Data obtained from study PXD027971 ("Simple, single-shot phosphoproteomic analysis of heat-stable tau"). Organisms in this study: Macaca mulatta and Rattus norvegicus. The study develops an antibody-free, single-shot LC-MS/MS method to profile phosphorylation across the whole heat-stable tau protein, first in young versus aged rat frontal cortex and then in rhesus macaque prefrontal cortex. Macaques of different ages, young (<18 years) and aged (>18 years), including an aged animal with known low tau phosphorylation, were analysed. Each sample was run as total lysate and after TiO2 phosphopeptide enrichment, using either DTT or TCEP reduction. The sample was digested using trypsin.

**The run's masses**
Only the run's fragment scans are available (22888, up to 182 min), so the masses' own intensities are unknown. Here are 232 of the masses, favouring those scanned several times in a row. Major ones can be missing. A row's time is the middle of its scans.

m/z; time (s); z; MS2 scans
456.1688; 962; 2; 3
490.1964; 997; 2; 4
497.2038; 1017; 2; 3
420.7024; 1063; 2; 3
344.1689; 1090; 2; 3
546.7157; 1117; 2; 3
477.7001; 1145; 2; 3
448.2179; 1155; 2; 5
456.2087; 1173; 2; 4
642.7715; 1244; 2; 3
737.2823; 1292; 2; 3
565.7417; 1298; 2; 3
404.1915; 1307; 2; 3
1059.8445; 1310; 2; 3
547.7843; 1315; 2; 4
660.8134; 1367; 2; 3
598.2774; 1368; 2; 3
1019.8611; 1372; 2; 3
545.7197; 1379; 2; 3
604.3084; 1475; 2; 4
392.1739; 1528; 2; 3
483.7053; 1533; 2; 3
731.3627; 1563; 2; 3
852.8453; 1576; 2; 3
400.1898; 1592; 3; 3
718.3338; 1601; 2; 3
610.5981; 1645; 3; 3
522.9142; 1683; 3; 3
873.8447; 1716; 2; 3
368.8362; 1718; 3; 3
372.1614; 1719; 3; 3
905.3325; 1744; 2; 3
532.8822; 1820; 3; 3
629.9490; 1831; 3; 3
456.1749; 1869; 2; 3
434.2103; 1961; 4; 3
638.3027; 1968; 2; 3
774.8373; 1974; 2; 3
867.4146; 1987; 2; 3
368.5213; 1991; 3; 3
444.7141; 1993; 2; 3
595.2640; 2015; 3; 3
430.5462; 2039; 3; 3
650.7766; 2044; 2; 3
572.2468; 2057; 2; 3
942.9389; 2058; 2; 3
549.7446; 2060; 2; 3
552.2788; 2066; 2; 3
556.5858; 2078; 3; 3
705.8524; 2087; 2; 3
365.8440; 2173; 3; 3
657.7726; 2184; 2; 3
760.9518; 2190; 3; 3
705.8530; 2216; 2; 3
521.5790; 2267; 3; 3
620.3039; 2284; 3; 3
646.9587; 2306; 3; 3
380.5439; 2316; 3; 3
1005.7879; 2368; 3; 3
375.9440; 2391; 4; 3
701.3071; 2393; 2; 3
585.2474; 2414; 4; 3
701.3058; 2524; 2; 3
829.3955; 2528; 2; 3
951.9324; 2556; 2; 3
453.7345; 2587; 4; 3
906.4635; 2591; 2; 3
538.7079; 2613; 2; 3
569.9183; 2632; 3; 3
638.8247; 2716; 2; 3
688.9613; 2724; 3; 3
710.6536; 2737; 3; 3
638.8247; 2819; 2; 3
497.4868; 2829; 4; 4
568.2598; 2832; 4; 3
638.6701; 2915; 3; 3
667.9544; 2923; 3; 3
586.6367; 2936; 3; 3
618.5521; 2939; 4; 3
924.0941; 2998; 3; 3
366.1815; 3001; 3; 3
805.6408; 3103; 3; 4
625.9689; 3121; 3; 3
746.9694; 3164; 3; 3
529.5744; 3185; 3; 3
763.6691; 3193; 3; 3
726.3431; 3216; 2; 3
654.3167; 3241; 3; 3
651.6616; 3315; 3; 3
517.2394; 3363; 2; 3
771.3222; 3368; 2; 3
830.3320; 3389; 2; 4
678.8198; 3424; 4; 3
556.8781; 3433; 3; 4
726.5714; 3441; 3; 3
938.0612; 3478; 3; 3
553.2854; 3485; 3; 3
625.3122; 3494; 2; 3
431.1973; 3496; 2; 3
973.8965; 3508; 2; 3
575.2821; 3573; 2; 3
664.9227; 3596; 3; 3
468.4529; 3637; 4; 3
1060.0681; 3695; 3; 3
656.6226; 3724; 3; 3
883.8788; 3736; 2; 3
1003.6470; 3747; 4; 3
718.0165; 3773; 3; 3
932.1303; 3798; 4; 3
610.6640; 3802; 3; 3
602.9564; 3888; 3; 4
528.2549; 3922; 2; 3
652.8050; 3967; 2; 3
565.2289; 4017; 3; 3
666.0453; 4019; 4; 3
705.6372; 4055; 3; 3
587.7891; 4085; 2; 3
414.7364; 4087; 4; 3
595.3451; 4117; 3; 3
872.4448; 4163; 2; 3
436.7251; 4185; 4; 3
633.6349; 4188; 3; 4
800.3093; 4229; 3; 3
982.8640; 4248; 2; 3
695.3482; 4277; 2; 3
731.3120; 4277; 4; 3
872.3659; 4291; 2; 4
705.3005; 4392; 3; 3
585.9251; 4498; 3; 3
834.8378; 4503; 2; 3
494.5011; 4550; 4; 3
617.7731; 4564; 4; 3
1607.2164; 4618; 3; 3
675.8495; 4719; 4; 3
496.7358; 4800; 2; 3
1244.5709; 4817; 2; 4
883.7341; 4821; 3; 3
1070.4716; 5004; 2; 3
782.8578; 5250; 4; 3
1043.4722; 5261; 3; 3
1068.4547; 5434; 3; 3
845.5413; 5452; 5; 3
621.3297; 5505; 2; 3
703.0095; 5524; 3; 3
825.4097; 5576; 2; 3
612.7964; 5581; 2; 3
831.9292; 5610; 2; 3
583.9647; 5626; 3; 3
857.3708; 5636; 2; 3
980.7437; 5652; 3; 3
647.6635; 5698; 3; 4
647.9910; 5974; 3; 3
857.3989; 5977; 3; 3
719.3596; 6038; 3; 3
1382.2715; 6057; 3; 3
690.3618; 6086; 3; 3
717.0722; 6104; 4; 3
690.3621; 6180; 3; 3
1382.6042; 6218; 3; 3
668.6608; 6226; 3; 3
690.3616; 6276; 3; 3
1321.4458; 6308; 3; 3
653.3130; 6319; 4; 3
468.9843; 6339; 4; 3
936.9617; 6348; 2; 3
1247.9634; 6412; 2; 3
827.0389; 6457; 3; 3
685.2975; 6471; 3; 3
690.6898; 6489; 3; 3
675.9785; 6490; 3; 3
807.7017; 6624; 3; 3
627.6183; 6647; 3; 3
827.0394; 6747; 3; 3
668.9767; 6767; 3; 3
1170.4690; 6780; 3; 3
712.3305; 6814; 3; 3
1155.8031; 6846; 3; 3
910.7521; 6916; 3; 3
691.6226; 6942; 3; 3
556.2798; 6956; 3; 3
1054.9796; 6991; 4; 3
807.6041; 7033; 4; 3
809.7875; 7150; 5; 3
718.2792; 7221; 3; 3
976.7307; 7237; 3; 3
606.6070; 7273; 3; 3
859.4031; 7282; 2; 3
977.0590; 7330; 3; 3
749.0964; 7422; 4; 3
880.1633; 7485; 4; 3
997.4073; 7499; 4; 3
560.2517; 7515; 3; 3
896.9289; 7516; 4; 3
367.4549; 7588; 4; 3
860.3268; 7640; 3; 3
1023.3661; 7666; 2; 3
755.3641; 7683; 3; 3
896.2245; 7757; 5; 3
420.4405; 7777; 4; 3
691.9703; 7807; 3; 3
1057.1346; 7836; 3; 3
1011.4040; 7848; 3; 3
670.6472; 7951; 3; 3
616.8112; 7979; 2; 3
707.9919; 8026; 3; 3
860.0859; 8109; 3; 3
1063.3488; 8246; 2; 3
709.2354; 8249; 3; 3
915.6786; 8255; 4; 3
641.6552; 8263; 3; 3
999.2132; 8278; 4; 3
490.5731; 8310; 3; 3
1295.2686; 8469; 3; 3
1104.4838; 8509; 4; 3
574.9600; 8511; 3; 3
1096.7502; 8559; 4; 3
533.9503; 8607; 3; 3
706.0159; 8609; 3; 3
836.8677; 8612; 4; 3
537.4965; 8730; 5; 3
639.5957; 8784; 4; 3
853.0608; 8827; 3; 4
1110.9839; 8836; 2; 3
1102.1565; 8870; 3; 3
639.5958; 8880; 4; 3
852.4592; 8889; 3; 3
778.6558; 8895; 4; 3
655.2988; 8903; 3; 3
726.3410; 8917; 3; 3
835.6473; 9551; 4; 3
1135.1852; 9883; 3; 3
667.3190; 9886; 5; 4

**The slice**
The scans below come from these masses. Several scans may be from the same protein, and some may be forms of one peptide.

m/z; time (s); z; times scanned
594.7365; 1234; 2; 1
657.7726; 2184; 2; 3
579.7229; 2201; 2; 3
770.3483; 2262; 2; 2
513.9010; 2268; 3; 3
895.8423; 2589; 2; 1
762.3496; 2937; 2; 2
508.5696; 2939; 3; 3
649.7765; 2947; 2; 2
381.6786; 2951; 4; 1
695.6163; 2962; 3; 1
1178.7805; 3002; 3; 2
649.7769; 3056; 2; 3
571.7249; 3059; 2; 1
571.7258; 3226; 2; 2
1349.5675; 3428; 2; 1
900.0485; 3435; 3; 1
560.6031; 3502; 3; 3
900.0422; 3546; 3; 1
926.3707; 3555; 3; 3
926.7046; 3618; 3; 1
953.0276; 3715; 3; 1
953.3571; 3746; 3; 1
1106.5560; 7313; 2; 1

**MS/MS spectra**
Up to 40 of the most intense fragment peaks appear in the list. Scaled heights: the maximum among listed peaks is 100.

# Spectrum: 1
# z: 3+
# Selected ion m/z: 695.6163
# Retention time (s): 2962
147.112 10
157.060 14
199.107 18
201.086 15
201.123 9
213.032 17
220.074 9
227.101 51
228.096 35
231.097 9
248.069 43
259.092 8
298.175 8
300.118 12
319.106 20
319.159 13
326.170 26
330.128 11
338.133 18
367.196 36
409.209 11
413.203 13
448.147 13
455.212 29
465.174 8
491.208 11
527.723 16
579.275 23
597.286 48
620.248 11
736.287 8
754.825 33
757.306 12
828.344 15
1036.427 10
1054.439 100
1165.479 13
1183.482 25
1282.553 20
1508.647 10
Proposed peptide: SC[+57.0215]AEEPEVEPEAHEGDGDK
Match probability: 99%
Protein: Hepatoma-derived growth factor (Hdgf, Q8VHK7, Rattus norvegicus)
Peak assignments: {"147.112": "y1", "319.159": "y3", "491.208": "y5", "620.248": "y6", "757.306": "y7", "828.344": "y8", "1054.439": "y10", "527.723": "y10(2+)", "1183.482": "y11", "1282.553": "y12", "1508.647": "y14", "754.825": "y14(2+)", "248.069": "b2", "319.106": "b3", "448.147": "b4", "1036.427": "y10-H2O", "1165.479": "y11-H2O", "220.074": "a2", "199.107": "EP-CO internal", "201.086": "AE internal", "227.101": "EP internal", "231.097": "EE-CO internal", "259.092": "EE internal", "326.170": "PEV internal", "330.128": "AEE internal", "455.212": "EPEV internal"}

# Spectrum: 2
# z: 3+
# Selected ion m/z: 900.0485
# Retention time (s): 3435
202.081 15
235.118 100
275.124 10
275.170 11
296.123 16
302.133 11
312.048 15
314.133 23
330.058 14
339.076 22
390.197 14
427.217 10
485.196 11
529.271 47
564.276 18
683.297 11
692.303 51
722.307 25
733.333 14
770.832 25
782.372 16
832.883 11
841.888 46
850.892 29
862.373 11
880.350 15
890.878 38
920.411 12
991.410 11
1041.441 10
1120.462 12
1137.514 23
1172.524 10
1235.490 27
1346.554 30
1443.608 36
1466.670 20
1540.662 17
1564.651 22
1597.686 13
Proposed peptide: NSTPSEPDSGQGPPPEEEEGEEEAAK with an M+1 precursor
Match probability: 90%
Protein: Hepatoma-derived growth factor (Hdgf, Q8VHK7, Rattus norvegicus)
Peak assignments: {"733.333": "y7", "862.373": "y8", "991.410": "y9", "1120.462": "y10", "1346.554": "y12", "1443.608": "y13", "722.307": "y13(2+)", "1540.662": "y14", "770.832": "y14(2+)", "1597.686": "y15", "1041.441": "y20(2+)", "202.081": "b2", "296.123": "PSE-H2O internal", "314.133": "PSE internal", "485.196": "PDSGQ internal"}

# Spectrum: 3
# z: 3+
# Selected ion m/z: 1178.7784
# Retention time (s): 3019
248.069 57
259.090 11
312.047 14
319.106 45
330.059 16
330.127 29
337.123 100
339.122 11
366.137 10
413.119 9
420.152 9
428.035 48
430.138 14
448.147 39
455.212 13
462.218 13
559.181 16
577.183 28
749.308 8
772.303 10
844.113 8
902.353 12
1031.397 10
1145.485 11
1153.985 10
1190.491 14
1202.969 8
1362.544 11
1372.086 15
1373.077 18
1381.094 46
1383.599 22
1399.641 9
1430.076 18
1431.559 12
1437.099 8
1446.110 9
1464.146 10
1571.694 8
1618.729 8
Proposed peptide: SC[+57.0215]AEEPEVEPEAHEGDGDKKGNAEGS[+79.9663]S[+79.9663]DEEGK with an M+1 precursor
Match probability: 90%
Protein: Hepatoma-derived growth factor (Hdgf, Q8VHK7, Rattus norvegicus)
Peak assignments: {"462.218": "y4", "248.069": "b2", "319.106": "b3", "448.147": "b4", "902.353": "b8", "1031.397": "b9", "749.308": "y14-H3PO4(2+)", "1202.969": "y23-H3PO4(2+)", "430.138": "b4-H2O", "559.181": "b5-H2O", "420.152": "a4", "330.127": "AEE internal", "455.212": "EPEV internal"}

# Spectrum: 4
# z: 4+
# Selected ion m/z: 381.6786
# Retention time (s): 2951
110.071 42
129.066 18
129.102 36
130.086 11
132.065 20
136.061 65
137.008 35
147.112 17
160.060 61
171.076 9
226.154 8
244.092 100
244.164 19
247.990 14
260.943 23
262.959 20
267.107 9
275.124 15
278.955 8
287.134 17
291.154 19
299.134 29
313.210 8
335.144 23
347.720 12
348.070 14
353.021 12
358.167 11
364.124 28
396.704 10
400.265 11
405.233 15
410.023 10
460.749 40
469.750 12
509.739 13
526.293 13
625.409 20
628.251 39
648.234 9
Proposed peptide: AGDMLEDS[+79.9663]PKRPK
Match probability: 99%
Protein: Hepatoma-derived growth factor (Hdgf, Q8VHK7, Rattus norvegicus)
Peak assignments: {"147.112": "y1", "244.164": "y2", "400.265": "y3", "625.409": "y5", "313.210": "y5(2+)", "396.704": "y6(2+)", "129.066": "b2", "244.092": "b3", "129.102": "y1-H2O", "130.086": "y1-NH3", "226.154": "y2-H2O", "347.720": "y6-H3PO4(2+)", "405.233": "y7-H3PO4(2+)", "469.750": "y8-H3PO4(2+)", "509.739": "y8-H2O(2+)", "526.293": "y9-H3PO4(2+)"}

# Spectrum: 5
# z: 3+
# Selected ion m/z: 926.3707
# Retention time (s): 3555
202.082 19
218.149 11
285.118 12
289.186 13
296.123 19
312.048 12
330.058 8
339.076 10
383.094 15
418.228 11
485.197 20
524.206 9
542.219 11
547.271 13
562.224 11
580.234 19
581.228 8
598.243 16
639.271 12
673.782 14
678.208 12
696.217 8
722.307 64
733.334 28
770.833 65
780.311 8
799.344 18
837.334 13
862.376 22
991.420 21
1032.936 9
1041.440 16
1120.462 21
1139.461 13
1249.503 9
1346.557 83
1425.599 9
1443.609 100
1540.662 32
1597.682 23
Proposed peptide: NST[+79.9663]PSEPDSGQGPPPEEEEGEEEAAK
Match probability: 90%
Close rivals: NS[+79.9663]TPSEPDSGQGPPPEEEEGEEEAAK (prob. 5%)
Protein: Hepatoma-derived growth factor (Hdgf, Q8VHK7, Rattus norvegicus)
Peak assignments, assuming the first: {"218.149": "y2", "289.186": "y3", "418.228": "y4", "547.271": "y5", "733.334": "y7", "862.376": "y8", "991.420": "y9", "1120.462": "y10", "1249.503": "y11", "1346.557": "y12", "673.782": "y12(2+)", "1443.609": "y13", "722.307": "y13(2+)", "1540.662": "y14", "770.833": "y14(2+)", "1597.682": "y15", "799.344": "y15(2+)", "1041.440": "y20(2+)", "202.082": "b2", "383.094": "b3", "696.217": "b6", "1425.599": "y13-H2O", "1032.936": "y20-NH3(2+)", "285.118": "b3-H3PO4", "598.243": "b6-H3PO4", "678.208": "b6-H2O", "1139.461": "b12-H3PO4", "485.197": "PDSGQ internal", "542.219": "PDSGQG internal"}

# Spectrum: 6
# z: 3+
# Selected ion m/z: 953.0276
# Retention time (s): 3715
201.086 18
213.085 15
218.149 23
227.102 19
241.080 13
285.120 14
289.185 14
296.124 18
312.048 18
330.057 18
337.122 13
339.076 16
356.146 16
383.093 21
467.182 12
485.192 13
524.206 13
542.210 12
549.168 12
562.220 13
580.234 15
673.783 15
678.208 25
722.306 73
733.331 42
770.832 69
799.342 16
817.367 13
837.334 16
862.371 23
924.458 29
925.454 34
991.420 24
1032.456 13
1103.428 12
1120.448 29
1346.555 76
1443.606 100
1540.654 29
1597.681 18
Proposed peptide: NST[+79.9663]PS[+79.9663]EPDSGQGPPPEEEEGEEEAAK
Match probability: 45%
Close rivals: NS[+79.9663]TPS[+79.9663]EPDSGQGPPPEEEEGEEEAAK (prob. 35%); NST[+79.9663]PSEPDS[+79.9663]GQGPPPEEEEGEEEAAK (prob. 10%); NS[+79.9663]TPSEPDS[+79.9663]GQGPPPEEEEGEEEAAK (prob. 5%)
Protein: Hepatoma-derived growth factor (Hdgf, Q8VHK7, Rattus norvegicus)
Peak assignments, assuming the first: {"218.149": "y2", "289.185": "y3", "733.331": "y7", "862.371": "y8", "991.420": "y9", "1120.448": "y10", "1346.555": "y12", "673.783": "y12(2+)", "1443.606": "y13", "722.306": "y13(2+)", "1540.654": "y14", "770.832": "y14(2+)", "1597.681": "y15", "799.342": "y15(2+)", "383.093": "b3", "1103.428": "y10-NH3", "285.120": "b3-H3PO4", "549.168": "b5-H3PO4", "678.208": "b6-H3PO4", "201.086": "EA internal", "213.085": "PD internal", "227.102": "EP internal", "356.146": "PEE internal"}

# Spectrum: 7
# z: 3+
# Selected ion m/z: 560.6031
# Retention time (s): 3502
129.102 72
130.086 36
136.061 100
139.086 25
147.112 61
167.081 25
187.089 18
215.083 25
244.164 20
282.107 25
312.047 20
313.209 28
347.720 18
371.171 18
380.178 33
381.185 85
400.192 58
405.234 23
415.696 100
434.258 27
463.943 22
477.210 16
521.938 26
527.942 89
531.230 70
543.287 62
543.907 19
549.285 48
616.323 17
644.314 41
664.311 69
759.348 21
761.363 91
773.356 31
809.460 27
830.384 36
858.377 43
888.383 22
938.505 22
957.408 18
Against scan 4, this peptide measures about 156.10 Da heavier. Shared peaks include scan 4's y1, y2 and y5(2+). Moved by the same mass: that scan's b3 to 400.192 (b4 here).
Proposed peptide: RAGDMLEDS[+79.9663]PKRPK
Match probability: 99%
Protein: Hepatoma-derived growth factor (Hdgf, Q8VHK7, Rattus norvegicus)
Peak assignments: {"147.112": "y1", "244.164": "y2", "313.209": "y5(2+)", "400.192": "b4", "531.230": "b5", "644.314": "b6", "773.356": "b7", "888.383": "b8", "129.102": "y1-H2O", "130.086": "y1-NH3", "347.720": "y6-H3PO4(2+)", "809.460": "y7-H3PO4", "405.234": "y7-H3PO4(2+)", "938.505": "y8-H3PO4", "957.408": "b9-H3PO4", "616.323": "a6", "527.942": "prec-H3PO4(3+)"}

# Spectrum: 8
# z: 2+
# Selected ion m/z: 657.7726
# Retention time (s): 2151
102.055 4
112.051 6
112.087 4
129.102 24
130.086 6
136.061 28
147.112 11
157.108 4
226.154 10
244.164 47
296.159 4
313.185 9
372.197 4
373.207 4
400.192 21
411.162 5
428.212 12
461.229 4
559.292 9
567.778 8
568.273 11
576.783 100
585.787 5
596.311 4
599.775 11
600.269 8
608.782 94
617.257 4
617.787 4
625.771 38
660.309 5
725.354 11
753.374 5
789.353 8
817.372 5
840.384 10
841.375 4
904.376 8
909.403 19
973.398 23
Against scan 7, the neutral mass is about 365.26 Da lighter. The peaks in common include that scan's b4, y1 and y2.
Proposed peptide: RAGDM[+15.9949]LEDS[+79.9663]PK
Match probability: 99%
Protein: Hepatoma-derived growth factor (Hdgf, Q8VHK7, Rattus norvegicus)
Peak assignments: {"147.112": "y1", "244.164": "y2", "411.162": "y3", "400.192": "b4", "660.309": "b6", "789.353": "b7", "904.376": "b8", "129.102": "y1-H2O", "130.086": "y1-NH3", "226.154": "y2-H2O", "313.185": "y3-H3PO4", "428.212": "y4-H3PO4", "817.372": "y7-H3PO4", "596.311": "b6-CH4SO", "725.354": "b7-CH4SO", "840.384": "b8-CH4SO", "973.398": "b9-H3PO4", "372.197": "a4", "608.782": "prec-H3PO4(2+)", "625.771": "prec-CH4SO(2+)", "102.055": "Imm-E", "112.087": "Imm-R-NH3"}

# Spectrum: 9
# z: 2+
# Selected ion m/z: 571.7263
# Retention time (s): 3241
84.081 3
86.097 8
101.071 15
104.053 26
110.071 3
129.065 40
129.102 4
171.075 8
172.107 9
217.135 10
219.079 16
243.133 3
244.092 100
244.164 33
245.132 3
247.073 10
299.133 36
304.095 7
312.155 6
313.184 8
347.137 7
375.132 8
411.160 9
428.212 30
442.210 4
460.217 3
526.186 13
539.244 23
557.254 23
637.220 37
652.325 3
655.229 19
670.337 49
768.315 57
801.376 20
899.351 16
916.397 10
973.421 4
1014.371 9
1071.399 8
Against scan 4, this peptide measures about 381.25 Da lighter. Recurring here: scan 4's b2, b3 and y2.
Proposed peptide: AGDMLEDS[+79.9663]PK
Match probability: 99%
Protein: Hepatoma-derived growth factor (Hdgf, Q8VHK7, Rattus norvegicus)
Peak assignments: {"244.164": "y2", "411.160": "y3", "526.186": "y4", "655.229": "y5", "768.315": "y6", "899.351": "y7", "1014.371": "y8", "1071.399": "y9", "129.065": "b2", "244.092": "b3", "375.132": "b4", "129.102": "y1-H2O", "313.184": "y3-H3PO4", "428.212": "y4-H3PO4", "557.254": "y5-H3PO4", "637.220": "y5-H2O", "670.337": "y6-H3PO4", "801.376": "y7-H3PO4", "916.397": "y8-H3PO4", "973.421": "y9-H3PO4", "101.071": "a2", "347.137": "a4", "217.135": "ML-CO internal", "219.079": "DM-CO internal", "243.133": "LE internal", "245.132": "ML internal", "247.073": "DM internal", "304.095": "GDM internal", "84.081": "Imm-K-NH3", "86.097": "Imm-L/I", "104.053": "Imm-M"}

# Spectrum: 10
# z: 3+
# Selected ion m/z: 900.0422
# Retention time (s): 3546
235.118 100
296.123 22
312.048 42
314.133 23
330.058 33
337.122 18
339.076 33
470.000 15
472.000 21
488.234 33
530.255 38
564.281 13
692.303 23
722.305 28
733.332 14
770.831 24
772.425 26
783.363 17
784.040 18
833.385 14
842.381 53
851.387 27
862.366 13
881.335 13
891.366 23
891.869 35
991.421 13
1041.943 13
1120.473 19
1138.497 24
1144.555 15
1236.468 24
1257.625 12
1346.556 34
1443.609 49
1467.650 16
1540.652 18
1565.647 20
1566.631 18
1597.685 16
Proposed peptide: NSTPSEPDSGQGPPPEEEEGEEEAAK with an M+1 precursor
Match probability: 55%
Close rivals: NSTPSEPDSGQ[+0.9840]GPPPEEEEGEEEAAK (prob. 25%); N[+0.9840]STPSEPDSGQGPPPEEEEGEEEAAK (prob. 10%)
Protein: Hepatoma-derived growth factor (Hdgf, Q8VHK7, Rattus norvegicus)
Peak assignments, assuming the first: {"733.332": "y7", "862.366": "y8", "991.421": "y9", "1120.473": "y10", "1346.556": "y12", "1443.609": "y13", "722.305": "y13(2+)", "1540.652": "y14", "770.831": "y14(2+)", "1597.685": "y15", "891.869": "y17(2+)", "530.255": "y5-NH3", "296.123": "PSE-H2O internal", "314.133": "PSE internal"}

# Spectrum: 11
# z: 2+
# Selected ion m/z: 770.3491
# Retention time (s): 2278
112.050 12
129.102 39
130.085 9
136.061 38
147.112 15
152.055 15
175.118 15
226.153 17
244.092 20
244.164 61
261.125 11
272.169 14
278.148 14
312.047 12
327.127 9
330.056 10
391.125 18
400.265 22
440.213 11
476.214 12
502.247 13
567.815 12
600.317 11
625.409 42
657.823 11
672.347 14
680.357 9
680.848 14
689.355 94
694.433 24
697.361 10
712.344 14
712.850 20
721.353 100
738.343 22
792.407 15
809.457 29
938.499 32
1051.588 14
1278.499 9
Against scan 4, this peptide measures about 16.00 Da heavier. Recurring here: that scan's b3, y1, y2, y3 and y5.
Proposed peptide: AGDM[+15.9949]LEDS[+79.9663]PKRPK
Match probability: 99%
Protein: Hepatoma-derived growth factor (Hdgf, Q8VHK7, Rattus norvegicus)
Peak assignments: {"147.112": "y1", "244.164": "y2", "400.265": "y3", "625.409": "y5", "792.407": "y6", "244.092": "b3", "391.125": "b4", "129.102": "y1-H2O", "130.085": "y1-NH3", "226.153": "y2-H2O", "694.433": "y6-H3PO4", "809.457": "y7-H3PO4", "938.499": "y8-H3PO4", "1051.588": "y9-H3PO4", "327.127": "b4-CH4SO", "440.213": "b5-CH4SO", "1278.499": "b11-H2O", "721.353": "prec-H3PO4(2+)", "738.343": "prec-CH4SO(2+)", "261.125": "M[+15.9949]L internal"}

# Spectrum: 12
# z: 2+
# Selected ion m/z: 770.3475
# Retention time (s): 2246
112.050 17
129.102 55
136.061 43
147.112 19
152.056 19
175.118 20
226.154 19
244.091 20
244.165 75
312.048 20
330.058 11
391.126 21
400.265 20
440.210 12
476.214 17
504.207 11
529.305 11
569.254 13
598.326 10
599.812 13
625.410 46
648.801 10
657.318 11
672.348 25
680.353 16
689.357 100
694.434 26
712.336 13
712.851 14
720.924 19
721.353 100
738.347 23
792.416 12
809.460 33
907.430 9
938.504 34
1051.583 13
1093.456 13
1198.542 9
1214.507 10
Same precursor as scan 11. The peaks in common include scan 11's b3, b4, y1, y2, y3, y5 and y6.
Proposed peptide: AGDM[+15.9949]LEDS[+79.9663]PKRPK
Match probability: 99%
Protein: Hepatoma-derived growth factor (Hdgf, Q8VHK7, Rattus norvegicus)
Peak assignments: {"147.112": "y1", "244.165": "y2", "400.265": "y3", "625.410": "y5", "792.416": "y6", "907.430": "y7", "648.801": "y10(2+)", "244.091": "b3", "391.126": "b4", "504.207": "b5", "129.102": "y1-H2O", "226.154": "y2-H2O", "694.434": "y6-H3PO4", "809.460": "y7-H3PO4", "938.504": "y8-H3PO4", "1051.583": "y9-H3PO4", "599.812": "y10-H3PO4(2+)", "440.210": "b5-CH4SO", "569.254": "b6-CH4SO", "1198.542": "b11-H3PO4", "476.214": "a5", "721.353": "prec-H3PO4(2+)", "738.347": "prec-CH4SO(2+)"}

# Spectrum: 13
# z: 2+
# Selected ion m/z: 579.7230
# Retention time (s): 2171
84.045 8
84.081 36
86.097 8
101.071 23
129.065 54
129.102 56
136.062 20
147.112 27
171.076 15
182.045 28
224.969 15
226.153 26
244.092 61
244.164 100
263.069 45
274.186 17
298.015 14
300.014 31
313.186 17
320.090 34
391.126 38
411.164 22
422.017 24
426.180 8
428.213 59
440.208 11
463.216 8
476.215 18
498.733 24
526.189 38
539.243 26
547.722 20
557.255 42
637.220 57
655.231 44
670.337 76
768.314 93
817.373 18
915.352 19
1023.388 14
Relative to scan 9, the neutral mass is about 15.99 Da heavier. The peaks in common include scan 9's b2, b3, y2, y3, y4, y5 and y6. Moved by the same mass: that scan's b4 to 391.126, y7 to 915.352.
Proposed peptide: AGDM[+15.9949]LEDS[+79.9663]PK
Match probability: 99%
Protein: Hepatoma-derived growth factor (Hdgf, Q8VHK7, Rattus norvegicus)
Peak assignments: {"147.112": "y1", "244.164": "y2", "411.164": "y3", "526.189": "y4", "655.231": "y5", "768.314": "y6", "915.352": "y7", "129.065": "b2", "244.092": "b3", "391.126": "b4", "129.102": "y1-H2O", "226.153": "y2-H2O", "313.186": "y3-H3PO4", "428.213": "y4-H3PO4", "557.255": "y5-H3PO4", "637.220": "y5-H2O", "670.337": "y6-H3PO4", "817.373": "y7-H3PO4", "101.071": "a2", "547.722": "prec-CH4SO(2+)", "263.069": "DM[+15.9949] internal", "320.090": "GDM[+15.9949] internal", "84.045": "Imm-E-H2O", "84.081": "Imm-K-NH3", "86.097": "Imm-L/I"}

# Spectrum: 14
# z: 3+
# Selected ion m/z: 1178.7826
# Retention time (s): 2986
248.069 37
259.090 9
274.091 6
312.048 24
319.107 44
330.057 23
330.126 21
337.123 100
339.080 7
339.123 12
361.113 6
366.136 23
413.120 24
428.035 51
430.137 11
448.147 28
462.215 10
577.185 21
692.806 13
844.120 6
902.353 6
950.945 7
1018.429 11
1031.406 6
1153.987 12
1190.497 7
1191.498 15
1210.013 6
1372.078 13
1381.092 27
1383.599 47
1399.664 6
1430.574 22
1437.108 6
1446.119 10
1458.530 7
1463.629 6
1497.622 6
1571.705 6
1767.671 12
Proposed peptide: SC[+57.0215]AEEPEVEPEAHEGDGDKKGNAEGS[+79.9663]S[+79.9663]DEEGK with an M+1 precursor
Match probability: 75%
Close rivals: SC[+57.0215]AEEPEVEPEAHEGDGDKKGN[+0.9840]AEGS[+79.9663]S[+79.9663]DEEGK (prob. 10%)
Protein: Hepatoma-derived growth factor (Hdgf, Q8VHK7, Rattus norvegicus)
Peak assignments, assuming the first: {"462.215": "y4", "1767.671": "y16", "248.069": "b2", "319.107": "b3", "448.147": "b4", "577.185": "b5", "902.353": "b8", "1031.406": "b9", "1497.622": "y14-H3PO4", "430.137": "b4-H2O", "1210.013": "b23-H2O(2+)", "330.126": "AEE internal", "361.113": "C[+57.0215]AE internal"}

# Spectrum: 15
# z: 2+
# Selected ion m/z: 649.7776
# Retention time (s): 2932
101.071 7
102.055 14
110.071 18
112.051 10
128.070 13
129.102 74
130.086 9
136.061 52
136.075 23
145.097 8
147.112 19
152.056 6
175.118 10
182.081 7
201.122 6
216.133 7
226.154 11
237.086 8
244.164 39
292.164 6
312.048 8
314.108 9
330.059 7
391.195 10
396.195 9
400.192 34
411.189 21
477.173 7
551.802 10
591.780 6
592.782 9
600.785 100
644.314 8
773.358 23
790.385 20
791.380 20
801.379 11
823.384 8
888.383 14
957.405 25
Against scan 8, the neutral mass is about 15.99 Da lighter. Recurring here: scan 8's b4, y1 and y2. Moved by the same mass: that scan's b6 to 644.314, b7 to 773.358, b8 to 888.383.
Proposed peptide: RAGDMLEDS[+79.9663]PK
Match probability: 99%
Protein: Hepatoma-derived growth factor (Hdgf, Q8VHK7, Rattus norvegicus)
Peak assignments: {"147.112": "y1", "244.164": "y2", "400.192": "b4", "644.314": "b6", "773.358": "b7", "888.383": "b8", "129.102": "y1-H2O", "130.086": "y1-NH3", "226.154": "y2-H2O", "801.379": "y7-H3PO4", "957.405": "b9-H3PO4", "600.785": "prec-H3PO4(2+)", "102.055": "Imm-E"}

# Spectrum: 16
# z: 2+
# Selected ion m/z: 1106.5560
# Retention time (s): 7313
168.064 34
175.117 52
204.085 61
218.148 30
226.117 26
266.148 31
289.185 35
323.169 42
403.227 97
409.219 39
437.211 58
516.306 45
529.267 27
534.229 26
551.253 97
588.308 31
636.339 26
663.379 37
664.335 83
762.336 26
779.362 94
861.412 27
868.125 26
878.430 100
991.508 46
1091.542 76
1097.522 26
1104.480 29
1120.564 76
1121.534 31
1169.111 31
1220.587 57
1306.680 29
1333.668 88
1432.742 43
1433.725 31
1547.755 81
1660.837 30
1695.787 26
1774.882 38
Proposed peptide: LGEHNIDVLEGNEQFINAAK with an M+1 precursor
Match probability: 90%
Protein: Trypsin (P00761, Sus scrofa), a common contaminant
Peak assignments: {"218.148": "y2", "289.185": "y3", "403.227": "y4", "516.306": "y5", "663.379": "y6", "1091.542": "y10", "1220.587": "y11", "1333.668": "y12", "1432.742": "y13", "1547.755": "y14", "1660.837": "y15", "1774.882": "y16", "437.211": "b4", "551.253": "b5", "664.335": "b6", "779.362": "b7", "878.430": "b8", "991.508": "b9", "1120.564": "b10", "1695.787": "b15", "534.229": "b5-NH3", "762.336": "b7-NH3", "861.412": "b8-NH3", "409.219": "a4", "636.339": "a6", "1097.522": "prec-NH3(2+)"}

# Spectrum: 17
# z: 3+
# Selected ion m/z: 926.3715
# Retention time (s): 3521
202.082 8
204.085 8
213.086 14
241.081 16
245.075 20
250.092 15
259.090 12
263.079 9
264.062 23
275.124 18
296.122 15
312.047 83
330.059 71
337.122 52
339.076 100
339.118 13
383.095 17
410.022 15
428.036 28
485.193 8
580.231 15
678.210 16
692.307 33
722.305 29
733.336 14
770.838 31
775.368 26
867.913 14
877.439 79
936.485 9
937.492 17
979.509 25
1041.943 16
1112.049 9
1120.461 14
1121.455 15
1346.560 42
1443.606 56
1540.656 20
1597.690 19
Same precursor as scan 5. The peaks in common include scan 5's y7, y10, y12, y13, y13(2+), y14, y14(2+) and y15.
Proposed peptide: NST[+79.9663]PSEPDSGQGPPPEEEEGEEEAAK
Match probability: 80%
Protein: Hepatoma-derived growth factor (Hdgf, Q8VHK7, Rattus norvegicus), if the peptide is right
Peak assignments: {"733.336": "y7", "1120.461": "y10", "1346.560": "y12", "1443.606": "y13", "722.305": "y13(2+)", "1540.656": "y14", "770.838": "y14(2+)", "1597.690": "y15", "202.082": "b2", "383.095": "b3", "678.210": "b6-H2O", "1121.455": "y10 isotope"}

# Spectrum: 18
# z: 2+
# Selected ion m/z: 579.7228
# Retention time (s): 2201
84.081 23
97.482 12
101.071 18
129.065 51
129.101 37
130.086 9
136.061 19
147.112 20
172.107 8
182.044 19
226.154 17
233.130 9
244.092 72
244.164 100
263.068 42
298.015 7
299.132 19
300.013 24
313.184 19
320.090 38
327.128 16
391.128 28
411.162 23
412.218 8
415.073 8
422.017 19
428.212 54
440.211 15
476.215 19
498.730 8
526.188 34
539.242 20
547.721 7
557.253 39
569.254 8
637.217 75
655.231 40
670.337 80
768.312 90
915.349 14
The same precursor as scan 13. Shared peaks include that scan's b4, y1, y2, y3, y4, y5, y6 and y7.
Proposed peptide: AGDM[+15.9949]LEDS[+79.9663]PK
Match probability: 99%
Protein: Hepatoma-derived growth factor (Hdgf, Q8VHK7, Rattus norvegicus)
Peak assignments: {"147.112": "y1", "244.164": "y2", "411.162": "y3", "526.188": "y4", "655.231": "y5", "768.312": "y6", "915.349": "y7", "129.065": "b2", "244.092": "b3", "391.128": "b4", "129.101": "y1-H2O", "130.086": "y1-NH3", "226.154": "y2-H2O", "313.184": "y3-H3PO4", "428.212": "y4-H3PO4", "557.253": "y5-H3PO4", "637.217": "y5-H2O", "670.337": "y6-H3PO4", "327.128": "b4-CH4SO", "440.211": "b5-CH4SO", "569.254": "b6-CH4SO", "101.071": "a2", "547.721": "prec-CH4SO(2+)", "263.068": "DM[+15.9949] internal", "320.090": "GDM[+15.9949] internal", "84.081": "Imm-K-NH3"}

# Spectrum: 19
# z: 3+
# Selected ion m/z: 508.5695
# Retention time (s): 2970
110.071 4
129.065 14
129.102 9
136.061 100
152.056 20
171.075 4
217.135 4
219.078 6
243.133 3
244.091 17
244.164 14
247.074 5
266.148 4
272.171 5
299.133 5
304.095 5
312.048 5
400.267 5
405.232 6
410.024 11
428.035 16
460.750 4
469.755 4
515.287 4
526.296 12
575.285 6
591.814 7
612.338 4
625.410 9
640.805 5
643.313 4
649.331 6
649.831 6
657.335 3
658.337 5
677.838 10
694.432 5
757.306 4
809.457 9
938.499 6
Same neutral mass as scan 4, at another charge and at about the same time. Shared peaks include that scan's b2, b3, y2, y3 and y5.
Proposed peptide: AGDMLEDS[+79.9663]PKRPK
Match probability: 99%
Protein: Hepatoma-derived growth factor (Hdgf, Q8VHK7, Rattus norvegicus)
Peak assignments: {"244.164": "y2", "400.267": "y3", "625.410": "y5", "575.285": "y9(2+)", "640.805": "y10(2+)", "129.065": "b2", "244.091": "b3", "129.102": "y1-H2O", "694.432": "y6-H3PO4", "809.457": "y7-H3PO4", "405.232": "y7-H3PO4(2+)", "938.499": "y8-H3PO4", "469.755": "y8-H3PO4(2+)", "526.296": "y9-H3PO4(2+)", "591.814": "y10-H3PO4(2+)", "649.331": "y11-H3PO4(2+)", "677.838": "y12-H3PO4(2+)", "304.095": "GDM internal", "649.831": "y11-H3PO4(2+) isotope"}

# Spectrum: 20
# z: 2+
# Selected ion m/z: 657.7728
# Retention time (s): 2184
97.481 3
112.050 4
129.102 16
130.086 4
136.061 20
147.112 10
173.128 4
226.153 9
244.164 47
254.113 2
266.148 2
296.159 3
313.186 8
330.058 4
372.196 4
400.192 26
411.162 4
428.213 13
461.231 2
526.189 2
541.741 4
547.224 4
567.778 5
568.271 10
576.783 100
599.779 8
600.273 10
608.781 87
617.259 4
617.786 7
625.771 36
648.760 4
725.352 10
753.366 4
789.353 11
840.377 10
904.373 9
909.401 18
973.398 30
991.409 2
Same precursor as scan 8. Recurring here: scan 8's b4, b7, b8, y1, y2 and y3.
Proposed peptide: RAGDM[+15.9949]LEDS[+79.9663]PK
Match probability: 99%
Protein: Hepatoma-derived growth factor (Hdgf, Q8VHK7, Rattus norvegicus)
Peak assignments: {"147.112": "y1", "244.164": "y2", "411.162": "y3", "526.189": "y4", "400.192": "b4", "547.224": "b5", "789.353": "b7", "904.373": "b8", "129.102": "y1-H2O", "130.086": "y1-NH3", "226.153": "y2-H2O", "313.186": "y3-H3PO4", "428.213": "y4-H3PO4", "725.352": "b7-CH4SO", "840.377": "b8-CH4SO", "973.398": "b9-H3PO4", "372.196": "a4", "608.781": "prec-H3PO4(2+)", "625.771": "prec-CH4SO(2+)", "648.760": "prec-H2O(2+)"}

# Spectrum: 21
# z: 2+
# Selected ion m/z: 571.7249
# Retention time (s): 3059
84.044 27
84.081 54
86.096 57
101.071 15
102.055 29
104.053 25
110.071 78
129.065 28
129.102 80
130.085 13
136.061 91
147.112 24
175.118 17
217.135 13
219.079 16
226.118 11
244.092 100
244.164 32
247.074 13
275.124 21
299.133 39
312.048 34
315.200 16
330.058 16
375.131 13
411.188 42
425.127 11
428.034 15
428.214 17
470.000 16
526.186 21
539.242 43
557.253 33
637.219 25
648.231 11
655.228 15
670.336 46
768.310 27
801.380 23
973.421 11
The same precursor as scan 9, but 3 min earlier. The peaks in common include scan 9's b2, b3, b4, y2, y4, y5 and y6.
Proposed peptide: AGDMLEDS[+79.9663]PK
Match probability: 99%
Protein: Hepatoma-derived growth factor (Hdgf, Q8VHK7, Rattus norvegicus)
Peak assignments: {"147.112": "y1", "244.164": "y2", "526.186": "y4", "655.228": "y5", "768.310": "y6", "129.065": "b2", "244.092": "b3", "375.131": "b4", "129.102": "y1-H2O", "130.085": "y1-NH3", "428.214": "y4-H3PO4", "557.253": "y5-H3PO4", "637.219": "y5-H2O", "670.336": "y6-H3PO4", "801.380": "y7-H3PO4", "973.421": "y9-H3PO4", "101.071": "a2", "219.079": "DM-CO internal", "247.074": "DM internal", "84.044": "Imm-E-H2O", "84.081": "Imm-K-NH3", "86.096": "Imm-L/I", "102.055": "Imm-E", "104.053": "Imm-M"}

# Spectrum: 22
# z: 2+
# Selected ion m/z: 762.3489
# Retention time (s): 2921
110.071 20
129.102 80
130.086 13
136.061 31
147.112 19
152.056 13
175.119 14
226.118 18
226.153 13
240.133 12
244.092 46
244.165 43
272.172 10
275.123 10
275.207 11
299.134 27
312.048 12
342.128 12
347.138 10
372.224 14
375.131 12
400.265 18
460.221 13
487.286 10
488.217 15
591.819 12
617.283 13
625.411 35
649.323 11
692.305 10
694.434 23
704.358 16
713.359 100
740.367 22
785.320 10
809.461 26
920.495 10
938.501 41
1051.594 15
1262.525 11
Same neutral mass as scan 4, at another charge and at about the same time. The peaks in common include that scan's b3, y1, y2, y3 and y5.
Proposed peptide: AGDMLEDS[+79.9663]PKRPK
Match probability: 99%
Protein: Hepatoma-derived growth factor (Hdgf, Q8VHK7, Rattus norvegicus)
Peak assignments: {"147.112": "y1", "244.165": "y2", "400.265": "y3", "625.411": "y5", "244.092": "b3", "375.131": "b4", "488.217": "b5", "129.102": "y1-H2O", "130.086": "y1-NH3", "226.153": "y2-H2O", "694.434": "y6-H3PO4", "809.461": "y7-H3PO4", "938.501": "y8-H3PO4", "1051.594": "y9-H3PO4", "591.819": "y10-H3PO4(2+)", "649.323": "y11-H3PO4(2+)", "1262.525": "b11-H2O", "347.138": "a4", "460.221": "a5", "713.359": "prec-H3PO4(2+)"}

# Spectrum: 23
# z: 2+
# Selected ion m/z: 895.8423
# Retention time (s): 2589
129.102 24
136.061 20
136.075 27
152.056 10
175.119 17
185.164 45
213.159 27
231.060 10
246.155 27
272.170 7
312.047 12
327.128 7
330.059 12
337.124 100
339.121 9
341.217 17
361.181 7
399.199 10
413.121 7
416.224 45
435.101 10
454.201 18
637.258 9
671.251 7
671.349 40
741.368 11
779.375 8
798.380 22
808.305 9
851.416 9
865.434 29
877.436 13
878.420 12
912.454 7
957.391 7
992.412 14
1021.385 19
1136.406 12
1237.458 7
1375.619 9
Proposed peptide: VIENTDGS[+79.9663]EEEM[+15.9949]DAR
Match probability: 98%
Protein: Myosin-11 (Fragments) (Myh11, Q63862, Rattus norvegicus)
Peak assignments: {"175.119": "y1", "246.155": "y2", "361.181": "y3", "637.258": "y5", "213.159": "b2", "1021.385": "y9-H3PO4", "1237.458": "y11-H3PO4", "1136.406": "b10-H2O", "185.164": "a2"}

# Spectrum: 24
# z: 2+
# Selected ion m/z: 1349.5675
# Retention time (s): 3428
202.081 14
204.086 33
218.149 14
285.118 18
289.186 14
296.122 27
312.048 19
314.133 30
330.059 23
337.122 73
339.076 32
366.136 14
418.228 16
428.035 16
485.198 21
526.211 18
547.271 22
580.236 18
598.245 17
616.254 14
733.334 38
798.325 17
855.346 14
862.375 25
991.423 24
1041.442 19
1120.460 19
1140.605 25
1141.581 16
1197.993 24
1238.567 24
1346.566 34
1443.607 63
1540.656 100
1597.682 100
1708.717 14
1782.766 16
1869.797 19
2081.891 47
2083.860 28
Proposed peptide: NSTPSEPDSGQGPPPEEEEGEEEAAK with an M+1 precursor
Match probability: 99%
Protein: Hepatoma-derived growth factor (Hdgf, Q8VHK7, Rattus norvegicus)
Peak assignments: {"218.149": "y2", "289.186": "y3", "418.228": "y4", "547.271": "y5", "733.334": "y7", "862.375": "y8", "991.423": "y9", "1120.460": "y10", "1346.566": "y12", "1443.607": "y13", "1540.656": "y14", "1597.682": "y15", "1782.766": "y17", "1869.797": "y18", "2081.891": "y20", "1041.442": "y20(2+)", "1197.993": "y23(2+)", "202.081": "b2", "616.254": "b6", "1708.717": "y16-NH3", "285.118": "b3-H2O", "598.245": "b6-H2O", "296.122": "PSE-H2O internal", "314.133": "PSE internal", "485.198": "PDSGQ internal", "526.211": "PSEPD internal"}

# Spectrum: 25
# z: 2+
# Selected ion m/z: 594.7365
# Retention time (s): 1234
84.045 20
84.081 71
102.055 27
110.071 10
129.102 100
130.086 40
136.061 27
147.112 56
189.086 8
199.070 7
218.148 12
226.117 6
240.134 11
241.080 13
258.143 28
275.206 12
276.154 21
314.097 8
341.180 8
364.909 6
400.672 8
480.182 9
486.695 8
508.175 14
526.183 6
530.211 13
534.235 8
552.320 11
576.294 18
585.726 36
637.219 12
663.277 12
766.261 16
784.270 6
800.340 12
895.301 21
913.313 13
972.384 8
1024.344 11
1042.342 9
Proposed peptide: ESGDHEEEEK
Match probability: 99%
Protein: Hepatoma-derived growth factor (Hdgf, Q8VHK7, Rattus norvegicus)
Peak assignments: {"147.112": "y1", "276.154": "y2", "534.235": "y4", "663.277": "y5", "800.340": "y6", "400.672": "y6(2+)", "972.384": "y8", "486.695": "y8(2+)", "530.211": "y9(2+)", "526.183": "b5", "784.270": "b7", "913.313": "b8", "1042.342": "b9", "129.102": "y1-H2O", "130.086": "y1-NH3", "258.143": "y2-H2O", "199.070": "b2-H2O", "508.175": "b5-H2O", "637.219": "b6-H2O", "766.261": "b7-H2O", "895.301": "b8-H2O", "1024.344": "b9-H2O", "102.055": "a1", "189.086": "a2", "585.726": "prec-H2O(2+)", "84.045": "Imm-E-H2O", "84.081": "Imm-K-NH3", "110.071": "Imm-H"}

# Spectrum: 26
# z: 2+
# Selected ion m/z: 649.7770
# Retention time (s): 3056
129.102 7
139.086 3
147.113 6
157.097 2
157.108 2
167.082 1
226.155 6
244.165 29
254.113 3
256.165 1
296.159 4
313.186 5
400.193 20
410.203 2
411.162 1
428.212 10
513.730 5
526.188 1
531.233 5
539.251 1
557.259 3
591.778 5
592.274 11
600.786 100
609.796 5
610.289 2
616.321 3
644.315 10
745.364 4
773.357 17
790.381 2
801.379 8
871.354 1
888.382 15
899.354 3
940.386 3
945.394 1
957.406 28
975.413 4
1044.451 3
Same precursor as scan 15, but 2 min later. The peaks in common include that scan's b4, b6, b7, b8, y1 and y2.
Proposed peptide: RAGDMLEDS[+79.9663]PK
Match probability: 99%
Protein: Hepatoma-derived growth factor (Hdgf, Q8VHK7, Rattus norvegicus)
Peak assignments: {"147.113": "y1", "244.165": "y2", "411.162": "y3", "526.188": "y4", "899.354": "y7", "400.193": "b4", "531.233": "b5", "644.315": "b6", "773.357": "b7", "888.382": "b8", "129.102": "y1-H2O", "226.155": "y2-H2O", "313.186": "y3-H3PO4", "428.212": "y4-H3PO4", "557.259": "y5-H3PO4", "801.379": "y7-H3PO4", "871.354": "b8-NH3", "957.406": "b9-H3PO4", "616.321": "a6", "745.364": "a7", "600.786": "prec-H3PO4(2+)"}

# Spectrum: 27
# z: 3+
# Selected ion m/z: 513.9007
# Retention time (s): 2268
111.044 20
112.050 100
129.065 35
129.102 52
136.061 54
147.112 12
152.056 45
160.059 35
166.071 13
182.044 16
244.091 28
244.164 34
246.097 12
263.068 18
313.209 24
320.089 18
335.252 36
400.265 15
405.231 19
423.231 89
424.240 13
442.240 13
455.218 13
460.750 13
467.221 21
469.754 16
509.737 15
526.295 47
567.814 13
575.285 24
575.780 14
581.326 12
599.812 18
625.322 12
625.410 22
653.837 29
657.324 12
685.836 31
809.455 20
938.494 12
Same neutral mass as scan 12, in a different charge state and at about the same time. Recurring here: that scan's b3, y1, y2, y3 and y5.
Proposed peptide: AGDM[+15.9949]LEDS[+79.9663]PKRPK
Match probability: 99%
Protein: Hepatoma-derived growth factor (Hdgf, Q8VHK7, Rattus norvegicus)
Peak assignments: {"147.112": "y1", "244.164": "y2", "400.265": "y3", "625.410": "y5", "313.209": "y5(2+)", "575.285": "y9(2+)", "129.065": "b2", "244.091": "b3", "129.102": "y1-H2O", "809.455": "y7-H3PO4", "405.231": "y7-H3PO4(2+)", "938.494": "y8-H3PO4", "469.754": "y8-H3PO4(2+)", "509.737": "y8-H2O(2+)", "526.295": "y9-H3PO4(2+)", "599.812": "y10-H3PO4(2+)", "657.324": "y11-H3PO4(2+)", "685.836": "y12-H3PO4(2+)", "320.089": "GDM[+15.9949] internal"}

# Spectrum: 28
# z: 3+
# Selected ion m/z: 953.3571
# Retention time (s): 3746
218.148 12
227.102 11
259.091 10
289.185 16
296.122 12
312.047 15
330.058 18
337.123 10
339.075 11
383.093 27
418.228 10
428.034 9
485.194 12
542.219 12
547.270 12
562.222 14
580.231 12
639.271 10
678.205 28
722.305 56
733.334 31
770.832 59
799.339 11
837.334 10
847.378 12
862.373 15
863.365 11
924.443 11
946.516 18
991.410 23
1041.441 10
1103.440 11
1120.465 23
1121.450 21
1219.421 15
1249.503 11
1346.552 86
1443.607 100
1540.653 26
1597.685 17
Proposed peptide: NST[+79.9663]PS[+79.9663]EPDSGQGPPPEEEEGEEEAAK with an M+1 precursor
Match probability: 50%
Close rivals: NS[+79.9663]TPS[+79.9663]EPDSGQGPPPEEEEGEEEAAK with an M+1 precursor (prob. 35%); NS[+79.9663]T[+79.9663]PSEPDSGQGPPPEEEEGEEEAAK with an M+1 precursor (prob. 10%)
Protein: Hepatoma-derived growth factor (Hdgf, Q8VHK7, Rattus norvegicus)
Peak assignments, assuming the first: {"218.148": "y2", "289.185": "y3", "418.228": "y4", "547.270": "y5", "733.334": "y7", "862.373": "y8", "991.410": "y9", "1120.465": "y10", "1249.503": "y11", "1346.552": "y12", "1443.607": "y13", "722.305": "y13(2+)", "1540.653": "y14", "770.832": "y14(2+)", "1597.685": "y15", "799.339": "y15(2+)", "863.365": "y16(2+)", "1041.441": "y20(2+)", "383.093": "b3", "1103.440": "y10-NH3", "678.205": "b6-H3PO4", "1219.421": "b12-H3PO4", "227.102": "EP internal", "259.091": "EE internal", "485.194": "PDSGQ internal", "542.219": "PDSGQG internal"}

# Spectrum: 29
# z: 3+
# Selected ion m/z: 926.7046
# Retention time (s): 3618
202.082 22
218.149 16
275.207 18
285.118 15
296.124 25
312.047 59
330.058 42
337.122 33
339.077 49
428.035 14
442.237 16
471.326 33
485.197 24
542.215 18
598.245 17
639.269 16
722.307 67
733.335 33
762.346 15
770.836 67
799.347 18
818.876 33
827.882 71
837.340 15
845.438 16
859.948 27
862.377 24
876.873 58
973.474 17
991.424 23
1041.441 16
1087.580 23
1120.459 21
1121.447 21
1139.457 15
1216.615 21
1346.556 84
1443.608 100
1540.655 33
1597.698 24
Proposed peptide: NST[+79.9663]PSEPDSGQGPPPEEEEGEEEAAK with an M+1 precursor
Match probability: 75%
Close rivals: NSTPS[+79.9663]EPDSGQGPPPEEEEGEEEAAK with an M+1 precursor (prob. 10%)
Protein: Hepatoma-derived growth factor (Hdgf, Q8VHK7, Rattus norvegicus)
Peak assignments, assuming the first: {"218.149": "y2", "733.335": "y7", "862.377": "y8", "991.424": "y9", "1120.459": "y10", "1346.556": "y12", "1443.608": "y13", "722.307": "y13(2+)", "1540.655": "y14", "770.836": "y14(2+)", "1597.698": "y15", "799.347": "y15(2+)", "1041.441": "y20(2+)", "202.082": "b2", "285.118": "b3-H3PO4", "598.245": "b6-H3PO4", "1139.457": "b12-H3PO4", "485.197": "PDSGQ internal"}

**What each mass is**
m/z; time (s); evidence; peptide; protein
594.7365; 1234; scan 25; ESGDHEEEEK; Hdgf
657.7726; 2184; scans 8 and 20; RAGDM[+15.9949]LEDS[+79.9663]PK; Hdgf
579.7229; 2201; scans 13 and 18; AGDM[+15.9949]LEDS[+79.9663]PK; Hdgf
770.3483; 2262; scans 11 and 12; AGDM[+15.9949]LEDS[+79.9663]PKRPK; Hdgf
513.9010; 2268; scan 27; AGDM[+15.9949]LEDS[+79.9663]PKRPK; Hdgf
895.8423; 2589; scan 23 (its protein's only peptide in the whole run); VIENTDGS[+79.9663]EEEM[+15.9949]DAR; Myh11 (rests on one peptide)
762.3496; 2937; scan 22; AGDMLEDS[+79.9663]PKRPK; Hdgf
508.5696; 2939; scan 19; AGDMLEDS[+79.9663]PKRPK; Hdgf
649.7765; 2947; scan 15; RAGDMLEDS[+79.9663]PK; Hdgf
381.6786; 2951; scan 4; AGDMLEDS[+79.9663]PKRPK; Hdgf
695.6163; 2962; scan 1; SC[+57.0215]AEEPEVEPEAHEGDGDK; Hdgf
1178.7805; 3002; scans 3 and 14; SC[+57.0215]AEEPEVEPEAHEGDGDKKGNAEGS[+79.9663]S[+79.9663]DEEGK with an M+1 precursor; Hdgf
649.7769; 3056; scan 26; RAGDMLEDS[+79.9663]PK; Hdgf
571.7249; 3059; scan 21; AGDMLEDS[+79.9663]PK; Hdgf
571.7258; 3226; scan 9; AGDMLEDS[+79.9663]PK; Hdgf
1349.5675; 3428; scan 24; NSTPSEPDSGQGPPPEEEEGEEEAAK with an M+1 precursor; Hdgf
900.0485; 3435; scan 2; NSTPSEPDSGQGPPPEEEEGEEEAAK with an M+1 precursor; Hdgf
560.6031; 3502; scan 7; RAGDMLEDS[+79.9663]PKRPK; Hdgf
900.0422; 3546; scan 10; NSTPSEPDSGQGPPPEEEEGEEEAAK with an M+1 precursor (uncertain); Hdgf
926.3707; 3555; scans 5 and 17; NST[+79.9663]PSEPDSGQGPPPEEEEGEEEAAK (site uncertain); Hdgf
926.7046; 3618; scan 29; NST[+79.9663]PSEPDSGQGPPPEEEEGEEEAAK with an M+1 precursor (site uncertain); Hdgf
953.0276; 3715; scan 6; NST[+79.9663]PS[+79.9663]EPDSGQGPPPEEEEGEEEAAK (site uncertain); Hdgf
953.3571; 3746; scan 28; NST[+79.9663]PS[+79.9663]EPDSGQGPPPEEEEGEEEAAK with an M+1 precursor (site uncertain); Hdgf
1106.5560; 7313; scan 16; LGEHNIDVLEGNEQFINAAK with an M+1 precursor; Trypsin (P00761) of Sus scrofa, a contaminant

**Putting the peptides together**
- Scans 1, 2, 3, 4, 5, 6, 7, 8, 9, 10, 11, 12, 13, 14, 15, 18, 19, 20, 21, 22, 24, 25, 26, 27, 28 and 29: 8 peptides of Hepatoma-derived growth factor (Hdgf, Q8VHK7, Rattus norvegicus). These scans cover residues 107-138, 157-180 and 198-223 of its 237 residues. Scan 17 may belong here too.